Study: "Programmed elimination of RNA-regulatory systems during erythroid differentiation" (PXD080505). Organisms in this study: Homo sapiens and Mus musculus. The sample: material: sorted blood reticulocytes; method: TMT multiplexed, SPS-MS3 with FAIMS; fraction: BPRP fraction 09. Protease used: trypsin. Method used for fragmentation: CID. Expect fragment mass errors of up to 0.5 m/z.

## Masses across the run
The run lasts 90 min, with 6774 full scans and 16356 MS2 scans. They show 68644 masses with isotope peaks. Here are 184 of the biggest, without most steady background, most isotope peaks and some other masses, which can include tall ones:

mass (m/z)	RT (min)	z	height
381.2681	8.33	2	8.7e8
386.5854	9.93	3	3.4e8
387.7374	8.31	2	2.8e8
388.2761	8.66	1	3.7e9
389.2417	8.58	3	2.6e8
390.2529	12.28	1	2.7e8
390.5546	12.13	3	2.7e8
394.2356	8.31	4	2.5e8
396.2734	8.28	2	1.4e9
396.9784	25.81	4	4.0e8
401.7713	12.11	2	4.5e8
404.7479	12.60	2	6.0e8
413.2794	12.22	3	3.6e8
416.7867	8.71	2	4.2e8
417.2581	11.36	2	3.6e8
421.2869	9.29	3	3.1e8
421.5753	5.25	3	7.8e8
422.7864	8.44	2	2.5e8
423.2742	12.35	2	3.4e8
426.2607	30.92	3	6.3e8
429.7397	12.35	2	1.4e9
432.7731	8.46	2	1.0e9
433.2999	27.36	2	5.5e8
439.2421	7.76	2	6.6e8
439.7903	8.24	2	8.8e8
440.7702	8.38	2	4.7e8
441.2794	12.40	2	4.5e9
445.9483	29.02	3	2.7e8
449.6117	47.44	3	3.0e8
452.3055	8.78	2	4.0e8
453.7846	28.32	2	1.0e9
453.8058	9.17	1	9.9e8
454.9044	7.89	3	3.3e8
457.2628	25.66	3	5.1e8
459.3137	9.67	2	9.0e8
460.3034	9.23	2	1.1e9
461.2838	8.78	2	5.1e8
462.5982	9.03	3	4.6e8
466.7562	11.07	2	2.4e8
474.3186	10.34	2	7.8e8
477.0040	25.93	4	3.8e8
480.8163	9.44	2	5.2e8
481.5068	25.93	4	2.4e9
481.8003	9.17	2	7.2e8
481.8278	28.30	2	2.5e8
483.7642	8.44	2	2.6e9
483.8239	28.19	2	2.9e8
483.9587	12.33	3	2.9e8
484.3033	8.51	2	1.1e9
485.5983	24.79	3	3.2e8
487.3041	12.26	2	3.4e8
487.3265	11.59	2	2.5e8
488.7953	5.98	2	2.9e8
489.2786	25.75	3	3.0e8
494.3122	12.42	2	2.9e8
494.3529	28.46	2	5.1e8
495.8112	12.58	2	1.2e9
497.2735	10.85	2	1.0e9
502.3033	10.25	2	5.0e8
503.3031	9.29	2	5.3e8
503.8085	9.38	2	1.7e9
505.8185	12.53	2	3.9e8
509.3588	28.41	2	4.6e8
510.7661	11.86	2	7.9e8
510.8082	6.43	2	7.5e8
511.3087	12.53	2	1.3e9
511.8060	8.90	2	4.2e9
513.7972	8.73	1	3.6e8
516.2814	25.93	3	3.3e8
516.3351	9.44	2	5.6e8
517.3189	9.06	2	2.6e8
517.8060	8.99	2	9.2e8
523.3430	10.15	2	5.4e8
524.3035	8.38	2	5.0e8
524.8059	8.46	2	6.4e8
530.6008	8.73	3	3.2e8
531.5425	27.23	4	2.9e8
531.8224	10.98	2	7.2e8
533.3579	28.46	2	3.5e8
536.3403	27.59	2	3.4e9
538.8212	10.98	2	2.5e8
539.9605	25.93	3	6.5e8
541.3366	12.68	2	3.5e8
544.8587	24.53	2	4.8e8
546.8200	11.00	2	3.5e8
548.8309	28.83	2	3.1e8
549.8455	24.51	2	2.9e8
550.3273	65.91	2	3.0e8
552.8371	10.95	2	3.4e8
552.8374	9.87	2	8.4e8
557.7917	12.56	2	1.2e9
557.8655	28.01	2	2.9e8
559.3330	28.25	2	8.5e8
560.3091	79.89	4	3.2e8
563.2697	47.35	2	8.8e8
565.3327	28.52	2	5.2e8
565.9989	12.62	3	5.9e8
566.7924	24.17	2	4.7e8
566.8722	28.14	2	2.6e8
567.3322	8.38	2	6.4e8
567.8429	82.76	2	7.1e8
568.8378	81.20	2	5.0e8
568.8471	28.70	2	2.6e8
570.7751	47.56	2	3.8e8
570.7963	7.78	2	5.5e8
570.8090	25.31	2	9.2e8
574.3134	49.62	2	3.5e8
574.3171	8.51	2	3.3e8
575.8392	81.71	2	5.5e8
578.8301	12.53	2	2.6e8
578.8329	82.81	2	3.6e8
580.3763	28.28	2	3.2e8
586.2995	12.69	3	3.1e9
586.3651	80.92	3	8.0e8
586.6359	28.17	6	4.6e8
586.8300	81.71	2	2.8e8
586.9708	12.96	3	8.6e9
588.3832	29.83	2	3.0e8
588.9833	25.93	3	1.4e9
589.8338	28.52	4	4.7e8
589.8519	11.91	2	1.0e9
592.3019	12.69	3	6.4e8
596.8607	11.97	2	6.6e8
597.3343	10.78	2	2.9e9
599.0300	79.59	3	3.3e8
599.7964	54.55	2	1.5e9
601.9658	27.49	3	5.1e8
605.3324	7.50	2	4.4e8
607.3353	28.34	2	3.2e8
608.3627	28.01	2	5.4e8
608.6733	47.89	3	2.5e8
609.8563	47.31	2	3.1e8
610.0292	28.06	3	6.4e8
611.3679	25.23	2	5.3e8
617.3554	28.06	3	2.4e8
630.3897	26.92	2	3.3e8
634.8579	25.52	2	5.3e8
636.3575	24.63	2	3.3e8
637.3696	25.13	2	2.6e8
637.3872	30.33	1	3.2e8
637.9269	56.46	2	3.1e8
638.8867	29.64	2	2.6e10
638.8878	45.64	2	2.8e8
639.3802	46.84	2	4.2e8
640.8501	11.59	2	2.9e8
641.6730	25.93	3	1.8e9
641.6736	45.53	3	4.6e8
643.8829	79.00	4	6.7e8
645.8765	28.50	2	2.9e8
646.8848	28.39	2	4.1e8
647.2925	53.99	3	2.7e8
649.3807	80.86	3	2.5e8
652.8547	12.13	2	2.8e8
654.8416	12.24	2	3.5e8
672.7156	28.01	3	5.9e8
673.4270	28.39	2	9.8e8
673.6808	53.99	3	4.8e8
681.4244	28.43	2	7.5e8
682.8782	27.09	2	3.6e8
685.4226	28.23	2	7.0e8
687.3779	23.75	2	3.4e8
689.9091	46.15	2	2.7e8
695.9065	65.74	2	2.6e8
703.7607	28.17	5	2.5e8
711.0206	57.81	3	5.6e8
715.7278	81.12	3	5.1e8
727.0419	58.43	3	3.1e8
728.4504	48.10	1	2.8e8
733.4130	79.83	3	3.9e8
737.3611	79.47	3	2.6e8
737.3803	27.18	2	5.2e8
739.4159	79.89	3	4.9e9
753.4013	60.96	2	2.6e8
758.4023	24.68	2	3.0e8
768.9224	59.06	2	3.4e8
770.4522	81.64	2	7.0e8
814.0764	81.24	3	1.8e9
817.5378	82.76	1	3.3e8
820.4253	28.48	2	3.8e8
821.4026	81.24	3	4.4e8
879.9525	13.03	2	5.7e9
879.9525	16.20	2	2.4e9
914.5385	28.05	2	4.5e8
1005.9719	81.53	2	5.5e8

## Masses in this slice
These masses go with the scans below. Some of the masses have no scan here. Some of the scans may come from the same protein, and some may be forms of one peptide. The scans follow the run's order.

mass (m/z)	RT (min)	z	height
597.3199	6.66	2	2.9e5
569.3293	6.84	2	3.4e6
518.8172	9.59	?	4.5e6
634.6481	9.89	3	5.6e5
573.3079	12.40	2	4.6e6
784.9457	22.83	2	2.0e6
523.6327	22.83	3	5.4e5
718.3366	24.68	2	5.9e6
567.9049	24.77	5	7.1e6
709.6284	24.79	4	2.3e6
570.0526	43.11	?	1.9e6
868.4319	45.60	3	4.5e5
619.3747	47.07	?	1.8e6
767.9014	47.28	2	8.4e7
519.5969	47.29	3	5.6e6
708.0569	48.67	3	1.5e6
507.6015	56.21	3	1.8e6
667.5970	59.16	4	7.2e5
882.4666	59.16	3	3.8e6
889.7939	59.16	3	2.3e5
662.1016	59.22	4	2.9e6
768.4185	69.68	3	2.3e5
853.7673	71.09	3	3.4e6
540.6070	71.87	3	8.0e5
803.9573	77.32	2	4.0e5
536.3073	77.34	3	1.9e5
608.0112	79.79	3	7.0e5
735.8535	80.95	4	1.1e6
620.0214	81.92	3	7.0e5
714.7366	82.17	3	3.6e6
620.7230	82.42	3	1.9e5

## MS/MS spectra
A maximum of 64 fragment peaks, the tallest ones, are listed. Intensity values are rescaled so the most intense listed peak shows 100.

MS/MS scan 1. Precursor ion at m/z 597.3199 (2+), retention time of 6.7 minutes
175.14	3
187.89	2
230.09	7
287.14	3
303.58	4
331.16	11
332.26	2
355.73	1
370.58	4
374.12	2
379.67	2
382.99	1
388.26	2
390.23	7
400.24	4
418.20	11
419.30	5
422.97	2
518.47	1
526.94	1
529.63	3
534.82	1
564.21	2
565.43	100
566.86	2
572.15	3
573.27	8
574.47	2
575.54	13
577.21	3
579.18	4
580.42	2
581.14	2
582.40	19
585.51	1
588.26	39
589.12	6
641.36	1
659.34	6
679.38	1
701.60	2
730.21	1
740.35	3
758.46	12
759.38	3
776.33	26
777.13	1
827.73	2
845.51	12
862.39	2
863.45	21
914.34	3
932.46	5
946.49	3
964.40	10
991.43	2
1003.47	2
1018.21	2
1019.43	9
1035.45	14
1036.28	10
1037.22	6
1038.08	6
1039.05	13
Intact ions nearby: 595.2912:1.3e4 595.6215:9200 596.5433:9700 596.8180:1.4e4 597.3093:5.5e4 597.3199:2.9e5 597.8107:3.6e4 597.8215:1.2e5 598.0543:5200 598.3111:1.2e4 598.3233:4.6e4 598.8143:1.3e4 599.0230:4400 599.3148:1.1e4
Potential peptides:
1. [+229.1629]-TSPGSVSSSR | 99%
Source protein: Dematin (Dmtn, Q9WV69)
Labelled peaks: 175.14 y1, 331.16 b1, 390.23 a2, 400.24 b2-18, 418.20 b2, 572.15 b4, 588.26 precursor-18(2+), 659.34 b5, 740.35 b6-18, 758.46 b6, 776.33 y8, 777.13 y8 M+1, 845.51 b7, 863.45 y9, 932.46 b8, 1019.43 b9

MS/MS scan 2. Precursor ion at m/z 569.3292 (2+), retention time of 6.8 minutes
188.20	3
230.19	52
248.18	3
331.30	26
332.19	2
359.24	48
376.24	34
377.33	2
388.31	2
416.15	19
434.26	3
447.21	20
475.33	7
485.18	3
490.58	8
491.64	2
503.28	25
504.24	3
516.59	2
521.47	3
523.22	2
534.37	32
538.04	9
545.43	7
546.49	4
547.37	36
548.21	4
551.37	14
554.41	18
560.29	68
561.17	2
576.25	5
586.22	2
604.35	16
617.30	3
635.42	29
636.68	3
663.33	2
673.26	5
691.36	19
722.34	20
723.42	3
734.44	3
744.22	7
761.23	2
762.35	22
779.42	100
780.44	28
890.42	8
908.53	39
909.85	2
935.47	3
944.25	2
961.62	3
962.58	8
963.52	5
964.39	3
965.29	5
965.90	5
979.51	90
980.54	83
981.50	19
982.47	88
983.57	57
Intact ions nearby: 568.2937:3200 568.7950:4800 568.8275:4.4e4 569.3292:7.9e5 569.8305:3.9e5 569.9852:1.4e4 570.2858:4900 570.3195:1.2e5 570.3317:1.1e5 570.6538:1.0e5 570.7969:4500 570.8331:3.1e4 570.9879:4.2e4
Potential peptides:
1. [+229.1629]-EGSTSAK[+229.1629] | 99%
Source protein: HECT-type E3 ubiquitin transferase (Herc1, E9PZP8) (or a close relative)
Labelled peaks: 331.30 a1, 359.24 b1, 376.24 y1, 377.33 y1 M+1, 388.31 a2, 416.15 b2, 447.21 y2, 475.33 a3, 485.18 b3-18, 503.28 b3, 504.24 b3 M+1, 534.37 y3, 560.29 precursor-18(2+), 586.22 b4-18, 604.35 b4, 617.30 y4-18, 635.42 y4, 663.33 a5, 673.26 b5-18, 691.36 b5, 722.34 y5, 723.42 y5 M+1, 734.44 a6, 762.35 b6, 779.42 y6, 780.44 y6 M+1

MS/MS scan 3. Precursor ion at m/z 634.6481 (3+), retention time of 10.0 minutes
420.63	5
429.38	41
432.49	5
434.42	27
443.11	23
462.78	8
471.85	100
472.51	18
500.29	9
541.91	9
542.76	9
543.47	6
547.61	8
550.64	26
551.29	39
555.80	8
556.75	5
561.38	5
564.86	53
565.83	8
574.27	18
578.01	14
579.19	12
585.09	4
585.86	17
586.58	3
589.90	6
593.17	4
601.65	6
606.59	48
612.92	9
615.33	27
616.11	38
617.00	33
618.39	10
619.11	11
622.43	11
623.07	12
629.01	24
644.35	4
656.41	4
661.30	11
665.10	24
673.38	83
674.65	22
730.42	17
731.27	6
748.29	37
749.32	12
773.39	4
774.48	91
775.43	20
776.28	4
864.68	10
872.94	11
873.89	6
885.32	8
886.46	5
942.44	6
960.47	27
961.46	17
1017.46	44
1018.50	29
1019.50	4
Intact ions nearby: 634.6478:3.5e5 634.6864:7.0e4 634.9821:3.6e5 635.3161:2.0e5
Potential peptides:
1. [+229.1629]-QSESSHGWTGPSTGVR | 99%
Source protein: Filaggrin (FLG, P20930, Homo sapiens), a common contaminant
Labelled peaks: 471.85 b7(2+), 555.80 b8-18(2+), 564.86 b8(2+), 574.27 b3, 578.01 y11(2+), 615.33 b9(2+), 661.30 b4, 665.10 y13(2+), 673.38 y7, 730.42 b5-18, 748.29 b5, 749.32 b5 M+1, 774.48 y8, 775.43 y8 M+1, 864.68 b15(2+), 885.32 b6, 886.46 b6 M+1, 942.44 b7, 960.47 y9, 961.46 y9 M+1, 1017.46 y10, 1018.50 y10 M+1

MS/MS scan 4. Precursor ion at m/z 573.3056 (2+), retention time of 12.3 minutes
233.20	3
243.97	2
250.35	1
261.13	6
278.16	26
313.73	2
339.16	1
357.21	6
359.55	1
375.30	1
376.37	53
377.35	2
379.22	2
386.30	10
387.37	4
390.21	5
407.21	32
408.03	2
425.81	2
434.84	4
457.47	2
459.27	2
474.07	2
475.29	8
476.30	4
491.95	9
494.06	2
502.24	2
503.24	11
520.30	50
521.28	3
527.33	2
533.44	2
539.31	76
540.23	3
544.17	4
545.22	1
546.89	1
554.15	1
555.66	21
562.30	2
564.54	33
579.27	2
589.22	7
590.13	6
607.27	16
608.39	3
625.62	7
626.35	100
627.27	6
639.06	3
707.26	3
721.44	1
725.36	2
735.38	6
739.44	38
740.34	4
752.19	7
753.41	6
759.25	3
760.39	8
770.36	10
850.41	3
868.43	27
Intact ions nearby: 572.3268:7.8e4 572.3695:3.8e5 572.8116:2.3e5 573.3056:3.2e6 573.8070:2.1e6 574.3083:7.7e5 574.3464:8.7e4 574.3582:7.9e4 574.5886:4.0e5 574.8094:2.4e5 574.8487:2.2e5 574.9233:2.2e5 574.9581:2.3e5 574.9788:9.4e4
Potential peptides:
1. YNELSYK[+229.1629] | 99%
Source protein: COP9 signalosome complex subunit 4 (Cops4, O88544)
Labelled peaks: 261.13 b2-17, 278.16 b2, 376.37 y1, 377.35 y1 M+1, 390.21 b3-17, 407.21 b3, 408.03 b3 M+1, 434.84 y5(2+), 491.95 y6(2+), 502.24 b4-18, 503.24 b4-17, 520.30 b4, 539.31 y2, 540.23 y2 M+1, 564.54 precursor-18(2+), 579.27 a5, 589.22 b5-18, 607.27 b5, 626.35 y3, 627.27 y3 M+1, 739.44 y4, 740.34 y4 M+1, 770.36 b6, 850.41 y5-18, 868.43 y5

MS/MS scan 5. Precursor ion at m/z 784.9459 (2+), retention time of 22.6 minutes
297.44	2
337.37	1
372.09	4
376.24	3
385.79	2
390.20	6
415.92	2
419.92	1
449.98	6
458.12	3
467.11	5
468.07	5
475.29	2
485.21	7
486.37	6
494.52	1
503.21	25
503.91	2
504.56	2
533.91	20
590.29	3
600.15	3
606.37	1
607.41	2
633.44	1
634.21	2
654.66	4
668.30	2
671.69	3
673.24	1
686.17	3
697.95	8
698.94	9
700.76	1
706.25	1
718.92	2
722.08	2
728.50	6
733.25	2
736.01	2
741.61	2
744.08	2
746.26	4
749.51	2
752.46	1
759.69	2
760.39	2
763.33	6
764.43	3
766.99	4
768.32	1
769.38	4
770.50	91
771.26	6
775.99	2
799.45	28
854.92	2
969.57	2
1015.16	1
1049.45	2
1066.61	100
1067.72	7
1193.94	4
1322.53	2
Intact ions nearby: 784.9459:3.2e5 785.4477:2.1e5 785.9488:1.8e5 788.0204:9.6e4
Potential peptides:
1. SSSQIPAQPPVTK[+229.1629] | 99%
Source protein: Protein PRRC2C (Prrc2c, Q3TLH4)
Labelled peaks: 372.09 b4-18, 376.24 y1, 390.20 b4, 449.98 y6(2+), 485.21 b5-18, 503.21 b5, 533.91 y8(2+), 590.29 y9(2+), 697.95 y11(2+), 770.50 y5, 775.99 precursor-18(2+), 799.45 b8, 969.57 y7, 1066.61 y8, 1067.72 y8 M+1

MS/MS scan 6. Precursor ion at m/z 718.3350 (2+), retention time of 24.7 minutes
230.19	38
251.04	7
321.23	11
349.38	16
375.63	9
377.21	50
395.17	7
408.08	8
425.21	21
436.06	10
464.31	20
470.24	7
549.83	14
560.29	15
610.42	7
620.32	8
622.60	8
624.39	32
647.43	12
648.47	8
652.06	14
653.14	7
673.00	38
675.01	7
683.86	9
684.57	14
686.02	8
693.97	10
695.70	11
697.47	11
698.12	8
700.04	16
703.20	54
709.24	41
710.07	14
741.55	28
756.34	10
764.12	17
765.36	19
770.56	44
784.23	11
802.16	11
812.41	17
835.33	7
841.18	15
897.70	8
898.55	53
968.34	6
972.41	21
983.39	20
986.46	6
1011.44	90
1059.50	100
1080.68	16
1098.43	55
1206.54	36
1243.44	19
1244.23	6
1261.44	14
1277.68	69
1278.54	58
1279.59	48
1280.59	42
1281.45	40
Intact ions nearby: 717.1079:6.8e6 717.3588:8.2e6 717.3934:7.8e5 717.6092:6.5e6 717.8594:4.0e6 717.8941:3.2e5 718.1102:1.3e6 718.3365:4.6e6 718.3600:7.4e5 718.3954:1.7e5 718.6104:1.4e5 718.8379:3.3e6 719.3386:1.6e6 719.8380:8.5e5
Potential peptides:
1. [+229.1629]-FSC[+57.0215]C[+57.0215]GGISYR | 99%
Source protein: Tetraspanin-33 (Tspan33, Q8R3S2)
Labelled peaks: 321.23 y2-17, 349.38 a1, 377.21 b1, 408.08 y3-17, 425.21 y3, 464.31 b2, 624.39 b3, 709.24 precursor-18(2+), 756.34 a4, 784.23 b4, 812.41 y7, 972.41 y8, 1011.44 b7, 1059.50 y9, 1098.43 b8, 1261.44 b9

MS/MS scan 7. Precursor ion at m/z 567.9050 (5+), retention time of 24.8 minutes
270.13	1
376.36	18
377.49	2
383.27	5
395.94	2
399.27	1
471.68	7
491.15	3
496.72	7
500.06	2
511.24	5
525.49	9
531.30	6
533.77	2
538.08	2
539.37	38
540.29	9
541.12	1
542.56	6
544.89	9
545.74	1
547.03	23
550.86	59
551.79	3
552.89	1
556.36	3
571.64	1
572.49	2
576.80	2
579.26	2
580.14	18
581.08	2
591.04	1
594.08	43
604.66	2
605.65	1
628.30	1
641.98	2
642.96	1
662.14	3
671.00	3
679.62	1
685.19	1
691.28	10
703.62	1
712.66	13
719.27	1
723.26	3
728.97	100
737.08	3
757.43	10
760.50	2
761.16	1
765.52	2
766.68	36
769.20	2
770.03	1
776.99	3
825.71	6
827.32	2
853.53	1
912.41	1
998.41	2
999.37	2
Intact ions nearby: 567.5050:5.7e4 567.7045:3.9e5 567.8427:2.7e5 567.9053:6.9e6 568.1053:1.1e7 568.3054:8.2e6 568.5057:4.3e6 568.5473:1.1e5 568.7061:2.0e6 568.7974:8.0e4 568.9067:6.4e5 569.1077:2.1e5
Potential peptides:
1. [+229.1629]-TSLPHFHHPETTRPDSNIYK[+229.1629] | 99%
Source protein: Dematin (Dmtn, Q9WV69)
Labelled peaks: 376.36 y1, 377.49 y1 M+1, 383.27 b5(2+), 525.49 b7(2+), 531.30 b3, 539.37 y2, 540.29 y2 M+1, 544.89 y12-18(3+), 550.86 y12(3+), 594.08 b8(2+), 691.28 y15(3+), 712.66 y10(2+), 728.97 b17(3+), 737.08 y16(3+), 757.43 b11(2+), 765.52 b5, 766.68 y4 or b18(3+), 776.99 y11(2+), 825.71 y12(2+)

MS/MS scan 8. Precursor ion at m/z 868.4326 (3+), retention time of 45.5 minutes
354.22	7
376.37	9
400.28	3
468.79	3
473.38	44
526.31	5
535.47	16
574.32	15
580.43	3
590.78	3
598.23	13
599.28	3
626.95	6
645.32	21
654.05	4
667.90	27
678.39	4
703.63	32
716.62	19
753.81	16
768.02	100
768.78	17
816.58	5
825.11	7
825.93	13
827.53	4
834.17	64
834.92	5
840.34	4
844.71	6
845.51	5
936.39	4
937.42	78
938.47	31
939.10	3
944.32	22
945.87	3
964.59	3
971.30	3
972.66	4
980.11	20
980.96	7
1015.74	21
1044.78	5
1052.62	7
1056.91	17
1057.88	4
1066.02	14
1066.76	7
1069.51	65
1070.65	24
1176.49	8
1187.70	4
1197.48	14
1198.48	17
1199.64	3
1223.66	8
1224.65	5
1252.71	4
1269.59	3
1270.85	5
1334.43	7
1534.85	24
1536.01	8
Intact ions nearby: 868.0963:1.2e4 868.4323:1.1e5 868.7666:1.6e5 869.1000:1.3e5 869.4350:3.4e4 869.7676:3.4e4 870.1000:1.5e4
Potential peptides:
1. [+229.1629]-MMWGSDPYHAEPQQAATPK[+229.1629] | 99%
Source protein: Protein PRRC2C (Prrc2c, Q3TLH4)
Labelled peaks: 376.37 y1, 473.38 y2, 535.47 y8(2+), 574.32 y3, 645.32 y4, 667.90 b9(2+), 678.39 b3, 703.63 b10(2+) or y11(2+), 716.62 y5, 768.02 b11(2+), 816.58 b12(2+), 827.53 y6-17, 834.17 y13(2+), 937.42 b6, 938.47 b6 M+1, 944.32 b14(2+), 972.66 y7, 980.11 b15(2+), 1015.74 b16(2+), 1052.62 y8-17, 1056.91 y17(2+) or b17-18(2+), 1066.02 b17(2+), 1069.51 y8, 1070.65 y8 M+1, 1197.48 b8, 1198.48 y9, 1199.64 y9 M+1, 1269.59 y10, 1334.43 b9, 1534.85 b11, 1536.01 b11 M+1

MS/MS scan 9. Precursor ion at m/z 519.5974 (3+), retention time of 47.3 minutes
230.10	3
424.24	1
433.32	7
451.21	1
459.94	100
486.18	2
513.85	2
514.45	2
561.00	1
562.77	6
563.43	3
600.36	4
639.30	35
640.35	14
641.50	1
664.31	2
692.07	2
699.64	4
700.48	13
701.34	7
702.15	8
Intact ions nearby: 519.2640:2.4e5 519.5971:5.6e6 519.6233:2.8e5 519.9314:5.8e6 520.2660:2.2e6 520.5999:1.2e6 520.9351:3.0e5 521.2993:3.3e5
Potential peptides: not identified

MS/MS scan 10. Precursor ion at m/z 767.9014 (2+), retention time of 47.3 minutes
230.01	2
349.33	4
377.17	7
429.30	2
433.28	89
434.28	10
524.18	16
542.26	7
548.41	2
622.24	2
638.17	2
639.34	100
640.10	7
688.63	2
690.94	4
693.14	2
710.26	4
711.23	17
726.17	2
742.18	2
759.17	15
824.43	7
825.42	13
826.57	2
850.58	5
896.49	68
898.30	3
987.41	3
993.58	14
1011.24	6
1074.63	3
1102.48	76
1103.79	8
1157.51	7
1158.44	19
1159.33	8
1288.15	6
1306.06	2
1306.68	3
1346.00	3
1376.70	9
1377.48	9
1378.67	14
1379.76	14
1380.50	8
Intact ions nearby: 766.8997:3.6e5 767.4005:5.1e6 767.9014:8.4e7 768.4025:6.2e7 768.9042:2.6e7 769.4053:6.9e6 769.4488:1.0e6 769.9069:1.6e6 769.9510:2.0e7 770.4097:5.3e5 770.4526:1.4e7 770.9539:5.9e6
Potential peptides:
1. [+229.1629]-FFDANYDGK[+229.1629] | 99%
Source protein: Microtubule-associated protein RP/EB family member 1 (Mapre1, Q61166) (or a close relative)
Labelled peaks: 349.33 a1, 377.17 b1, 433.28 y2, 434.28 y2 M+1, 524.18 b2, 548.41 y3, 622.24 b3-17, 639.34 b3, 710.26 b4, 711.23 y4, 759.17 precursor-18(2+), 824.43 b5, 825.42 y5, 826.57 y5 M+1, 896.49 y6, 987.41 b6, 993.58 y7-18, 1102.48 b7, 1158.44 y8, 1159.33 y8 M+1

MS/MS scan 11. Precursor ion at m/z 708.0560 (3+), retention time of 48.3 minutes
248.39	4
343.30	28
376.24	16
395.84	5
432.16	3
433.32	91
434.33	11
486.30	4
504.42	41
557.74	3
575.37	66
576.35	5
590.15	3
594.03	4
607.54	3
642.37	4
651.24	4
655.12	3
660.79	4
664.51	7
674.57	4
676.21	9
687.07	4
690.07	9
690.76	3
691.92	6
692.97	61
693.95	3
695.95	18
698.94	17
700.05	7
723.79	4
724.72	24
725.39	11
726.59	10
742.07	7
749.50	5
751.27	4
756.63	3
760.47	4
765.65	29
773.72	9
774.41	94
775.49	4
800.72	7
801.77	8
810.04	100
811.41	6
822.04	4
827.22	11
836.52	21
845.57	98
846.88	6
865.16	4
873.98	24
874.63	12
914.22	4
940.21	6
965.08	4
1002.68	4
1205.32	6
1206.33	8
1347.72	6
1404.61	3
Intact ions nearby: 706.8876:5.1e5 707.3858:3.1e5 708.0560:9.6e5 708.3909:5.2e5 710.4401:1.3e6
Potential peptides:
1. [+229.1629]-LPSAQTSNGTDFVAAGK[+229.1629] | 99%
Source protein: Protein PRRC2C (Prrc2c, Q3TLH4)
Labelled peaks: 343.30 b1, 376.24 y1, 433.32 y2, 434.33 y2 M+1, 486.30 y3-18, 504.42 y3, 575.37 y4, 576.35 y4 M+1, 594.03 b10(2+), 642.37 b11-18(2+), 674.57 y5, 690.07 y12-18(2+), 698.94 y12(2+), 724.72 b12(2+), 765.65 b13-18(2+), 774.41 b13(2+), 810.04 b14(2+), 836.52 b15-18(2+), 845.57 b15(2+), 865.16 b16-18(2+), 873.98 b16(2+)

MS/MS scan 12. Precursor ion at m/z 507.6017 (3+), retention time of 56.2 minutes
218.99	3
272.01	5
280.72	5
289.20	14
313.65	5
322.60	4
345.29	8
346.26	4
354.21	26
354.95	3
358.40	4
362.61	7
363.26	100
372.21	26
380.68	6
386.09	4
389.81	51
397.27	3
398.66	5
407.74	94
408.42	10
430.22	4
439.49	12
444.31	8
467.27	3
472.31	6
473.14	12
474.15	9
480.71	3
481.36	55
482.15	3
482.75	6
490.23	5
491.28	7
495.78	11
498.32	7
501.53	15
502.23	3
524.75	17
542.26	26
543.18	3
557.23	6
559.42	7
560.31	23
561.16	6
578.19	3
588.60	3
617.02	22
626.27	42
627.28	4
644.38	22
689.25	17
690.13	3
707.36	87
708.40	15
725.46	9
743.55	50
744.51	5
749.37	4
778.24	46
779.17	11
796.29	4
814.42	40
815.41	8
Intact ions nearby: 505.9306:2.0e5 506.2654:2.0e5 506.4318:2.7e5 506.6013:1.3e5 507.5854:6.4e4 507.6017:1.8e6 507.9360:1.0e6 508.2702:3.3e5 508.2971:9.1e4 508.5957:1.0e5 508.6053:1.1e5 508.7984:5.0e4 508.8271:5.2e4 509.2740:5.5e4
Potential peptides: none found

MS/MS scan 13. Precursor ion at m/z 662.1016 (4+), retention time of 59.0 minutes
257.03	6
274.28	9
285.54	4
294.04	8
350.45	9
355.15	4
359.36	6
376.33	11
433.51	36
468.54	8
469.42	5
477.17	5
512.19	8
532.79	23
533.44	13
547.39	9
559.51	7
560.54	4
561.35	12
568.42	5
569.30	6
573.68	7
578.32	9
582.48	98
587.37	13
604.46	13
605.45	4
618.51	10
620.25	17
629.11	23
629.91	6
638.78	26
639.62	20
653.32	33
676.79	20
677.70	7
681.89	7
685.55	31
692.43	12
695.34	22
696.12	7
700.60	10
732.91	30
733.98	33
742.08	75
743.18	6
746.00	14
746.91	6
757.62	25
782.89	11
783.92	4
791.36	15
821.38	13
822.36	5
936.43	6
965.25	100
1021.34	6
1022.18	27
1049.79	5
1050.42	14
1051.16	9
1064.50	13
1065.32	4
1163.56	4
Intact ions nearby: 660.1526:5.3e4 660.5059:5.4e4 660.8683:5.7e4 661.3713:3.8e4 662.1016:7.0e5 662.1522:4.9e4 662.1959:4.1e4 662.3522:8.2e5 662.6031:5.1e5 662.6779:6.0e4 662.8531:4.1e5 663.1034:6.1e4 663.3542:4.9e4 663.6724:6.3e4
Potential peptides:
1. [+229.1629]-IEGYEDQVLITEHGDLGNGK[+229.1629] | 99%
Source protein: F-actin-capping protein subunit alpha-2 (Capza2, P47754)
Labelled peaks: 274.28 y3(2+), 376.33 y1, 433.51 y2, 547.39 y3, 578.32 y9(2+), 582.48 b8(2+), 587.37 y4-17, 604.46 y4, 605.45 y4 M+1, 629.11 y10(2+), 685.55 y11(2+), 692.43 b4, 695.34 b10(2+), 742.08 y12(2+), 746.00 b11(2+), 791.36 y13(2+), 821.38 b5, 822.36 b5 M+1, 936.43 b6, 965.25 b15(2+), 1064.50 b7, 1065.32 b7 M+1, 1163.56 b8

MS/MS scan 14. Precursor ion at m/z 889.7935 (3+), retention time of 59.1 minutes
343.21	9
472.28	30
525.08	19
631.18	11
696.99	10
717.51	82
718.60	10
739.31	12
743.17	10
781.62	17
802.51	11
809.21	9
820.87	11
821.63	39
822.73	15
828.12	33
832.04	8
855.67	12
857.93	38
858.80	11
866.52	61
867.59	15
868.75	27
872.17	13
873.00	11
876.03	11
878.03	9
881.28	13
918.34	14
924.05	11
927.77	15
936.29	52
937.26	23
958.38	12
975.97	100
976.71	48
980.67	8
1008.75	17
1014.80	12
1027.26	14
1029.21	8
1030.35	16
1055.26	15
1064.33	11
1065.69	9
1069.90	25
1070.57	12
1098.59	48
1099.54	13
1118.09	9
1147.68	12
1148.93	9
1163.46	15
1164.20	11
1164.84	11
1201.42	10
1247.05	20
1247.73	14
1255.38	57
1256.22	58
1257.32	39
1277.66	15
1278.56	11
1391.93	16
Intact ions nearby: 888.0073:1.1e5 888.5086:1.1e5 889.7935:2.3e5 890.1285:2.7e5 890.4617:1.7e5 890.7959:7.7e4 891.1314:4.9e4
Against scan 13, this peptide measures about 21.98 Da heavier. Shared peaks include that scan's b5 and b6. Shifted by that mass, divided by the ion's charge: that scan's b15(2+) to 975.97, y13(2+) to 802.51.
Potential peptides:
1. [+229.1629]-IEGYEDQVLITEHGDLGNGK[+229.1629] with a sodium ion in place of a proton (+21.982 Da) (unlocalised) | 90%
Source protein: F-actin-capping protein subunit alpha-2 (Capza2, P47754)
Labelled peaks: 343.21 b1, 472.28 b2, 525.08 y8(2+), 717.51 y5, 718.60 y5 M+1, 802.51 y13(2+), 821.63 b5, 822.73 b5 M+1, 866.52 y14(2+), 924.05 y15(2+), 936.29 b6, 937.26 b6 M+1, 975.97 b15(2+), 1098.59 y18(2+), 1118.09 b18(2+), 1163.46 y19(2+) or b8, 1391.93 y11

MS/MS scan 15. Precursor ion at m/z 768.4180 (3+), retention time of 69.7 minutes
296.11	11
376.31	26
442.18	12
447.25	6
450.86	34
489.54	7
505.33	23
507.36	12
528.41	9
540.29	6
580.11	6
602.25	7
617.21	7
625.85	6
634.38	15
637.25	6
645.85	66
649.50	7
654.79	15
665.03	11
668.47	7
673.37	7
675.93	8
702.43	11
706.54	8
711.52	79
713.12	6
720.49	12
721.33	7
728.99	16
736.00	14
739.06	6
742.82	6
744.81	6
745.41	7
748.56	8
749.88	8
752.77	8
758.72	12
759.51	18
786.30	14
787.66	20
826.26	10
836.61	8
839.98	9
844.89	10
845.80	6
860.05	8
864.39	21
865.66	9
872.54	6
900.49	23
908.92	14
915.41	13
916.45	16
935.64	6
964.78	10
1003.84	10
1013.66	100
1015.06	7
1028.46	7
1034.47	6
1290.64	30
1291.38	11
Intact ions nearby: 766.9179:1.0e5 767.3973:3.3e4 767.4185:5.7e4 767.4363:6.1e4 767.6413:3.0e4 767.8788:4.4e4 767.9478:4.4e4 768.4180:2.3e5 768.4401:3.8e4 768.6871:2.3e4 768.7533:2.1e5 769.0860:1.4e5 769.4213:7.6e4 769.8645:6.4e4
Potential peptides:
1. [+229.1629]-SEVQNLLPDTITEEEK[+229.1629] | 99%
Source protein: Serine/threonine-protein kinase SMG1 (Smg1, Q8BKX6)
Labelled peaks: 376.31 y1, 450.86 b6(2+), 505.33 y2, 507.36 b7(2+), 634.38 y3, 645.85 y9(2+), 654.79 b10-18(2+), 673.37 b4, 702.43 y10(2+), 711.52 b11-18(2+), 720.49 b11(2+), 745.41 y4-18, 749.88 y11-18(2+), 864.39 y5, 872.54 a6, 900.49 b6, 964.78 b15(2+), 1013.66 b7, 1290.64 y9

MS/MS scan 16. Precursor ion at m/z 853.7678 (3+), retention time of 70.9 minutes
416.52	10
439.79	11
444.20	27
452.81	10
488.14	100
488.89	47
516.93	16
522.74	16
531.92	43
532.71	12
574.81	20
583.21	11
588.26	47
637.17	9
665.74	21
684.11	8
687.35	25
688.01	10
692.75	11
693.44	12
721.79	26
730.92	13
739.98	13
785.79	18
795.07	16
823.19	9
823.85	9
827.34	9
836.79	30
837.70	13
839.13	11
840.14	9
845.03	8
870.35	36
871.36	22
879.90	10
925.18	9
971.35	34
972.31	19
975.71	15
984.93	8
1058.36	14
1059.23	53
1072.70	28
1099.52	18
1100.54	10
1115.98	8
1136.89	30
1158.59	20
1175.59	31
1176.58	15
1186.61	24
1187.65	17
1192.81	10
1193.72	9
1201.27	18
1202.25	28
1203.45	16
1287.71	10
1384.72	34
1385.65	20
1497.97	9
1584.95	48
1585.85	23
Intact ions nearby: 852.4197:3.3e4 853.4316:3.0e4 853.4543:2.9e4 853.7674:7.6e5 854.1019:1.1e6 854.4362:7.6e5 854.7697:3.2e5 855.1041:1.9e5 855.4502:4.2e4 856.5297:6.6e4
Potential peptides:
1. [+229.1629]-VDRPYDSLPTSQTC[+57.0215]FFQLR | 99%
Source protein: HECT-type E3 ubiquitin transferase (Herc1, E9PZP8)
Labelled peaks: 444.20 b2, 488.14 b6(2+), 531.92 b7(2+), 583.21 b3-17, 588.26 b8(2+), 637.17 b9(2+), 687.35 b10(2+), 692.75 y11(2+), 730.92 b11(2+), 795.07 b12(2+), 870.35 y6, 871.36 y6 M+1, 971.35 y7, 972.31 y7 M+1, 1058.36 y17(2+), 1072.70 b16(2+), 1099.52 y8, 1100.54 y8 M+1, 1115.98 y18(2+), 1136.89 b17(2+), 1158.59 b8-17, 1175.59 b8, 1176.58 b8 M+1, 1186.61 y9, 1187.65 y9 M+1, 1287.71 y10, 1384.72 y11, 1385.65 y11 M+1, 1584.95 y13, 1585.85 y13 M+1

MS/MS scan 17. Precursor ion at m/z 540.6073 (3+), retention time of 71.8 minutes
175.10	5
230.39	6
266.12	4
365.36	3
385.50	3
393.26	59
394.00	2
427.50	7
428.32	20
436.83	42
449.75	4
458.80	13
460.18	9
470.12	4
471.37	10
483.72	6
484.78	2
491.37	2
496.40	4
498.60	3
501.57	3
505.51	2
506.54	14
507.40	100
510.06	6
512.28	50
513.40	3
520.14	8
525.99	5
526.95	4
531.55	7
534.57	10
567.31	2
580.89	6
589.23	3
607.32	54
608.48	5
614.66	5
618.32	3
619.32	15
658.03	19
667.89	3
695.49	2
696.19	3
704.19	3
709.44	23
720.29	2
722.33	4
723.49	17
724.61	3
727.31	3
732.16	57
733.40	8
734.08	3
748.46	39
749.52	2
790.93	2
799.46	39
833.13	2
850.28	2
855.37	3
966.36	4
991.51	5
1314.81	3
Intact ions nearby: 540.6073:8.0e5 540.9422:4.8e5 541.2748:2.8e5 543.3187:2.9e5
Potential peptides:
1. [+229.1629]-YLLEQDFPGMR with a sodium ion in place of a proton (+21.982 Da) (unlocalised) | 90%
Source protein: EH domain-containing protein 4 (Ehd4, Q9EQP2) (or a close relative)
Labelled peaks: 175.10 y1, 365.36 a1, 393.26 b1, 449.75 b5(2+), 460.18 y4, 506.54 b2, 507.40 b6(2+), 534.57 precursor-18(3+), 580.89 b7(2+), 607.32 y5, 608.48 y5 M+1, 619.32 b3, 658.03 b9(2+), 722.33 y6, 723.49 b10(2+), 850.28 y7, 1314.81 b9

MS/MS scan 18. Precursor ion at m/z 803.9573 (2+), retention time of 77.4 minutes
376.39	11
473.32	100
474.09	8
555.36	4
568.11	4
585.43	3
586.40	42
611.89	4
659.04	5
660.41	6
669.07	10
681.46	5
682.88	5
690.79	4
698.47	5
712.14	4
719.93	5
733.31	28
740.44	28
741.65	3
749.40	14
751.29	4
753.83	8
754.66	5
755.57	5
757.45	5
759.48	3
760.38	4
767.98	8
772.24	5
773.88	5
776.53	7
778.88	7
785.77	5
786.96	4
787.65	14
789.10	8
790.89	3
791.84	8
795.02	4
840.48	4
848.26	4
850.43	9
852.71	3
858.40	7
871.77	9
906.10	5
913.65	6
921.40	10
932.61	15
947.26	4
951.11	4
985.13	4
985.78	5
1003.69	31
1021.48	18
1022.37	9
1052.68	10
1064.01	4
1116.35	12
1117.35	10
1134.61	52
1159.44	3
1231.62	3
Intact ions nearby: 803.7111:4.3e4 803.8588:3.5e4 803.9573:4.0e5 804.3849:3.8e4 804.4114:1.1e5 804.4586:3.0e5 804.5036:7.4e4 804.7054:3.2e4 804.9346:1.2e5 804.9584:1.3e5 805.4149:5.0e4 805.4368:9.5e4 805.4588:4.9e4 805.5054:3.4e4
Potential peptides:
1. EALQLMATYLPK[+229.1629] | 99%
Source protein: 26S proteasome non-ATPase regulatory subunit 1 (Psmd1, Q3TXS7)
Labelled peaks: 376.39 y1, 473.32 y2, 555.36 b5, 586.40 y3, 740.44 b7-17, 749.40 y4, 757.45 b7, 795.02 precursor-18(2+), 840.48 b8-18, 850.43 y5, 858.40 b8, 1021.48 b9, 1022.37 b9 M+1, 1052.68 y7, 1134.61 b10, 1231.62 b11

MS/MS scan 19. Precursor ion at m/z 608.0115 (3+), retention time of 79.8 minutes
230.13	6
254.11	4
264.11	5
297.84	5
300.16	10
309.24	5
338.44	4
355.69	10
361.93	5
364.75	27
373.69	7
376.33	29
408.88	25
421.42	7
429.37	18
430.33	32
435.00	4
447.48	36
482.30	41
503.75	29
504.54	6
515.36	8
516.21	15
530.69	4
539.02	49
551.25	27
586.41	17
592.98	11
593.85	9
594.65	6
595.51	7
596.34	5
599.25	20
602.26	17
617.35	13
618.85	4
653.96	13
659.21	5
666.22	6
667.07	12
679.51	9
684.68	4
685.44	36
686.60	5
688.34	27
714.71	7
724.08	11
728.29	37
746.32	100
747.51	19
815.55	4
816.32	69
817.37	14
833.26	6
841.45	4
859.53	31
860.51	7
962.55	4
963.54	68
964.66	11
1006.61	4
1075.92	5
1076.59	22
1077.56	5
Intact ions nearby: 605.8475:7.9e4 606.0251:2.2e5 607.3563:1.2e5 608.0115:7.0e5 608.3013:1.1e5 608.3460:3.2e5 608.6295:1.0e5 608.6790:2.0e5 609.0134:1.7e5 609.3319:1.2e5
Potential peptides:
1. [+229.1629]-ELNVMFIETS[-18.0106]AK[+229.1629] | 85%
Source protein: Ras-related protein Rab-6A (Rab6a, P35279)
Labelled peaks: 309.24 y4(2+), 373.69 y5(2+), 376.33 y1, 408.88 b5(2+), 429.37 y2-18, 430.33 y6(2+), 447.48 y2, 482.30 b6(2+), 503.75 y7(2+), 516.21 y3, 539.02 b7(2+), 586.41 b3, 599.25 y4-18, 602.26 precursor-18(3+), 617.35 y4, 618.85 y9(2+), 653.96 b9(2+), 667.07 y10-18(2+), 679.51 b10-18(2+), 685.44 b4, 686.60 b4 M+1, 688.34 b10(2+), 724.08 b11(2+), 746.32 y5, 747.51 y5 M+1, 816.32 b5, 817.37 b5 M+1, 859.53 y6, 860.51 y6 M+1, 963.54 b6, 964.66 b6 M+1, 1006.61 y7, 1076.59 b7, 1077.56 b7 M+1

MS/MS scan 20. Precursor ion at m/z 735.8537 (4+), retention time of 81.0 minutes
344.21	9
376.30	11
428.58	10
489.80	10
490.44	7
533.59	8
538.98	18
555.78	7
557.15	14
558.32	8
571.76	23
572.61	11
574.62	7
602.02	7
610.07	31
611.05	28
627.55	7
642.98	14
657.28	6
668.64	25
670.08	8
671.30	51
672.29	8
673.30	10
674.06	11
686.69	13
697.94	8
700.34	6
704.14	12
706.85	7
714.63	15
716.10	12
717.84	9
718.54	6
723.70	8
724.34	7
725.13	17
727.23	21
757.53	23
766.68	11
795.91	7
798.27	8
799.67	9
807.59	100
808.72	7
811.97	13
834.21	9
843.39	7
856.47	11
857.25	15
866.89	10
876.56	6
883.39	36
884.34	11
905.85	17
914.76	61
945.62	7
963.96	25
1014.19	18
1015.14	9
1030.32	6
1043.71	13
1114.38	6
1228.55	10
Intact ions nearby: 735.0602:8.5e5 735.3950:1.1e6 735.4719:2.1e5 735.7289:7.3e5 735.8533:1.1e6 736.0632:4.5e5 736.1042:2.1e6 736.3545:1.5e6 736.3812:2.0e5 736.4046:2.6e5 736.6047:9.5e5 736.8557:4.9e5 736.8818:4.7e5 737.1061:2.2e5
Potential peptides:
1. [+229.1629]-NPDDPDMVDVFMDHLDIDHNK[+229.1629] | 99%
Source protein: Filaggrin (FLG, P20930, Homo sapiens), a common contaminant
Labelled peaks: 344.21 b1, 376.30 y1, 489.80 y10(3+), 490.44 y2, 571.76 y12(3+), 610.07 y13(3+), 627.55 y3, 671.30 b4, 672.29 b4 M+1, 724.34 y4-18, 757.53 y17(3+), 795.91 y18(3+), 807.59 y11(2+), 834.21 y19(3+), 857.25 y12(2+), 883.39 b6, 884.34 b6 M+1, 914.76 y13(2+), 963.96 y14(2+), 1043.71 b16(2+), 1228.55 b9

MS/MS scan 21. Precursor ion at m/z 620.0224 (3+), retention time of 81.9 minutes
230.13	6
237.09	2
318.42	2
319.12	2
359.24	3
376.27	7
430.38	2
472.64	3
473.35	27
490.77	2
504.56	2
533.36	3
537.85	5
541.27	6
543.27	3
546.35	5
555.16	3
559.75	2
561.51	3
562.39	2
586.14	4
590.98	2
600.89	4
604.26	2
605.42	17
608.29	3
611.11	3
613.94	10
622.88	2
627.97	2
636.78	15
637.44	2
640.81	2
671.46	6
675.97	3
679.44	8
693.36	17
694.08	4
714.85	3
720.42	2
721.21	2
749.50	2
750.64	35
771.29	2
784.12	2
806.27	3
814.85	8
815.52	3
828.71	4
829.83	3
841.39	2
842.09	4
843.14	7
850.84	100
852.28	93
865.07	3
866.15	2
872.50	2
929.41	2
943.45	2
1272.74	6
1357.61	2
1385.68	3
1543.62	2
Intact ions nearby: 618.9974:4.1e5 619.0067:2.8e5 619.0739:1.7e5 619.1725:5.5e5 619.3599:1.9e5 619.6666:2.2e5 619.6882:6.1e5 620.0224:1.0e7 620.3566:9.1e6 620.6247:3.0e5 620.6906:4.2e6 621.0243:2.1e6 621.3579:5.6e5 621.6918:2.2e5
Potential peptides: unknown

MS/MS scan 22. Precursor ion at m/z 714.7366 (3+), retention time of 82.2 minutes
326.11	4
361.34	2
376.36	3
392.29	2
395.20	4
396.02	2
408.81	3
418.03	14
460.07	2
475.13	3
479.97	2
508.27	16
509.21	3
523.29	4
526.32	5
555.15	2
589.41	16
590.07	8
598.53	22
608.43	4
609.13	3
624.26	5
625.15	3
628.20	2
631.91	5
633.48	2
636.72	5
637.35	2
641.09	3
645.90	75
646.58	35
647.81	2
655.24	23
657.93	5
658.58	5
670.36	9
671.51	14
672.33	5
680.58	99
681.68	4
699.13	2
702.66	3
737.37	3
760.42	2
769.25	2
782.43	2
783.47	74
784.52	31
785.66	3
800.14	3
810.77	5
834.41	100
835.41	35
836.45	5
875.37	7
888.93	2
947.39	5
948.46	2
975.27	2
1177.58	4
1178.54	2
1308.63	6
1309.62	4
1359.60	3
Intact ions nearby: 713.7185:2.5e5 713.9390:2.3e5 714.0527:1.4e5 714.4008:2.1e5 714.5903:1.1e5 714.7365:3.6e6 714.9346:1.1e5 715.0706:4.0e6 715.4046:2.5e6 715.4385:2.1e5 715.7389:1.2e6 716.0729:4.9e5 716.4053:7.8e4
Potential peptides:
1. [+229.1629]-MVPIIPGGNSIPLTFSNR | 99%
Source protein: HECT-type E3 ubiquitin transferase (Herc1, E9PZP8)
Labelled peaks: 418.03 y7(2+), 523.29 y4, 589.41 b10-18(2+), 598.53 b10(2+), 624.26 y5, 631.91 y12(2+), 645.90 b11-18(2+), 655.24 b11(2+), 670.36 b4, 671.51 y13-18(2+), 680.58 y13(2+), 737.37 y6, 783.47 b5, 784.52 b5 M+1, 834.41 y7, 835.41 y7 M+1, 1177.58 b10-18, 1178.54 b10-18 M+1, 1308.63 b11, 1309.62 b11 M+1, 1359.60 y13

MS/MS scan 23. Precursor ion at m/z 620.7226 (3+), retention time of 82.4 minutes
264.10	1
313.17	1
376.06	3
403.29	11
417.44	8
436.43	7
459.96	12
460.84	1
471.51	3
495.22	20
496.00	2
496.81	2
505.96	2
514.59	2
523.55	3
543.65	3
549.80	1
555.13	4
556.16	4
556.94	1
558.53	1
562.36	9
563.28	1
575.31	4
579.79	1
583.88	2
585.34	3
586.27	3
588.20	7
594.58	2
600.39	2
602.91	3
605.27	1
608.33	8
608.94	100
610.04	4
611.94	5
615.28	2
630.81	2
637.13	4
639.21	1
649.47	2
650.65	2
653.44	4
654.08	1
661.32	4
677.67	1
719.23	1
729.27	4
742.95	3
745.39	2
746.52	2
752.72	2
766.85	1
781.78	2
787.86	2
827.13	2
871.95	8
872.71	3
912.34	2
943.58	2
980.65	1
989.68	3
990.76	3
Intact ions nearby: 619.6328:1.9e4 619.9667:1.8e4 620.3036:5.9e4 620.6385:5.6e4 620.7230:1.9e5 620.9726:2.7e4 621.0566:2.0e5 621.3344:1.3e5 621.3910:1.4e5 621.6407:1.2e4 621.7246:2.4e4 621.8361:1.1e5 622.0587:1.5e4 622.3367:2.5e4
Potential peptides:
1. [+229.1629]-PLDLHLAPLVWK[+229.1629] | 99%
Source protein: HECT-type E3 ubiquitin transferase (Herc1, E9PZP8)
Labelled peaks: 403.29 b5(2+), 459.96 b6(2+), 495.22 b7(2+), 562.36 y2, 563.28 y2 M+1, 600.39 b9(2+), 653.44 y9(2+), 661.32 y3, 742.95 b11(2+), 989.68 b7

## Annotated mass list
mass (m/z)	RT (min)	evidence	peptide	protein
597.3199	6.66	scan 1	[+229.1629]-TSPGSVSSSR	Dmtn
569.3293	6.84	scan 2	[+229.1629]-EGSTSAK[+229.1629]	Herc1 (or a close relative)
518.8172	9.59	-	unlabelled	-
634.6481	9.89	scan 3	[+229.1629]-QSESSHGWTGPSTGVR	FLG of Homo sapiens, a contaminant
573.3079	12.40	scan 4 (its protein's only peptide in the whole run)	YNELSYK[+229.1629]	Cops4 (rests on one peptide)
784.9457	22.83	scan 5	SSSQIPAQPPVTK[+229.1629]	Prrc2c
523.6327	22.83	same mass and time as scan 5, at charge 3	SSSQIPAQPPVTK[+229.1629]	Prrc2c
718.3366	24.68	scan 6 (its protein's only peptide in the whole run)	[+229.1629]-FSC[+57.0215]C[+57.0215]GGISYR	Tspan33 (rests on one peptide)
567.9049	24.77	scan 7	[+229.1629]-TSLPHFHHPETTRPDSNIYK[+229.1629]	Dmtn
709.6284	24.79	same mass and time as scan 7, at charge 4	[+229.1629]-TSLPHFHHPETTRPDSNIYK[+229.1629]	Dmtn
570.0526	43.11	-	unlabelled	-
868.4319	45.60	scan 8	[+229.1629]-MMWGSDPYHAEPQQAATPK[+229.1629]	Prrc2c
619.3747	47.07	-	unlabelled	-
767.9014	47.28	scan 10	[+229.1629]-FFDANYDGK[+229.1629]	Mapre1 (or a close relative)
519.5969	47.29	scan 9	unlabelled	-
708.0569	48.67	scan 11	[+229.1629]-LPSAQTSNGTDFVAAGK[+229.1629]	Prrc2c
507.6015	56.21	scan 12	unlabelled	-
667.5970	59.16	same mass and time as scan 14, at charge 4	[+229.1629]-IEGYEDQVLITEHGDLGNGK[+229.1629] with a sodium ion in place of a proton (+21.982 Da) (unlocalised)	Capza2
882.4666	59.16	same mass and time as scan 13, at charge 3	[+229.1629]-IEGYEDQVLITEHGDLGNGK[+229.1629]	Capza2
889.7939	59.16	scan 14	[+229.1629]-IEGYEDQVLITEHGDLGNGK[+229.1629], carrying a sodium ion in place of a proton (+21.982 Da) at an undetermined site	Capza2
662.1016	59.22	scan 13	[+229.1629]-IEGYEDQVLITEHGDLGNGK[+229.1629]	Capza2
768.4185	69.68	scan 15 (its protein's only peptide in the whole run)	[+229.1629]-SEVQNLLPDTITEEEK[+229.1629]	Smg1 (rests on one peptide)
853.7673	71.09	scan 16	[+229.1629]-VDRPYDSLPTSQTC[+57.0215]FFQLR	Herc1
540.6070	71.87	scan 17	[+229.1629]-YLLEQDFPGMR plus a sodium ion in place of a proton (+21.982 Da), site not determined	Ehd4 (or a close relative)
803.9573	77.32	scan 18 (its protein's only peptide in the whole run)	EALQLMATYLPK[+229.1629]	Psmd1 (rests on one peptide)
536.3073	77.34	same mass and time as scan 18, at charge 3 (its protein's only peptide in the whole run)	EALQLMATYLPK[+229.1629]	Psmd1 (rests on one peptide)
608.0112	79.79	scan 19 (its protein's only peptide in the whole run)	[+229.1629]-ELNVMFIETS[-18.0106]AK[+229.1629]	Rab6a (rests on one peptide)
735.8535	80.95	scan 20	[+229.1629]-NPDDPDMVDVFMDHLDIDHNK[+229.1629]	FLG of Homo sapiens, a contaminant
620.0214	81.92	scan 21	unlabelled	-
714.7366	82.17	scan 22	[+229.1629]-MVPIIPGGNSIPLTFSNR	Herc1
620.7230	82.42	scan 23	[+229.1629]-PLDLHLAPLVWK[+229.1629]	Herc1

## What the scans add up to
- Scans 1 and 7: 2 peptides of Dematin (Dmtn, Q9WV69). These scans cover residues 10-19 and 123-142 of its 405 residues.
- Scans 2, 16, 22 and 23: 4 peptides of HECT-type E3 ubiquitin transferase (Herc1, E9PZP8). These scans cover residues 2338-2344, 4593-4604, 4661-4678 and 4796-4814 of its 4859 residues. 1 of the peptides could also come from a close relative.
- Scans 3 and 20: 2 peptides of Filaggrin (FLG, P20930, Homo sapiens), a common contaminant. These scans cover residues 47-67 and 802-817 of its 4061 residues.
- Scans 5, 8 and 11: 3 peptides of Protein PRRC2C (Prrc2c, Q3TLH4). These scans cover residues 376-388, 781-799 and 1912-1928 of its 2846 residues.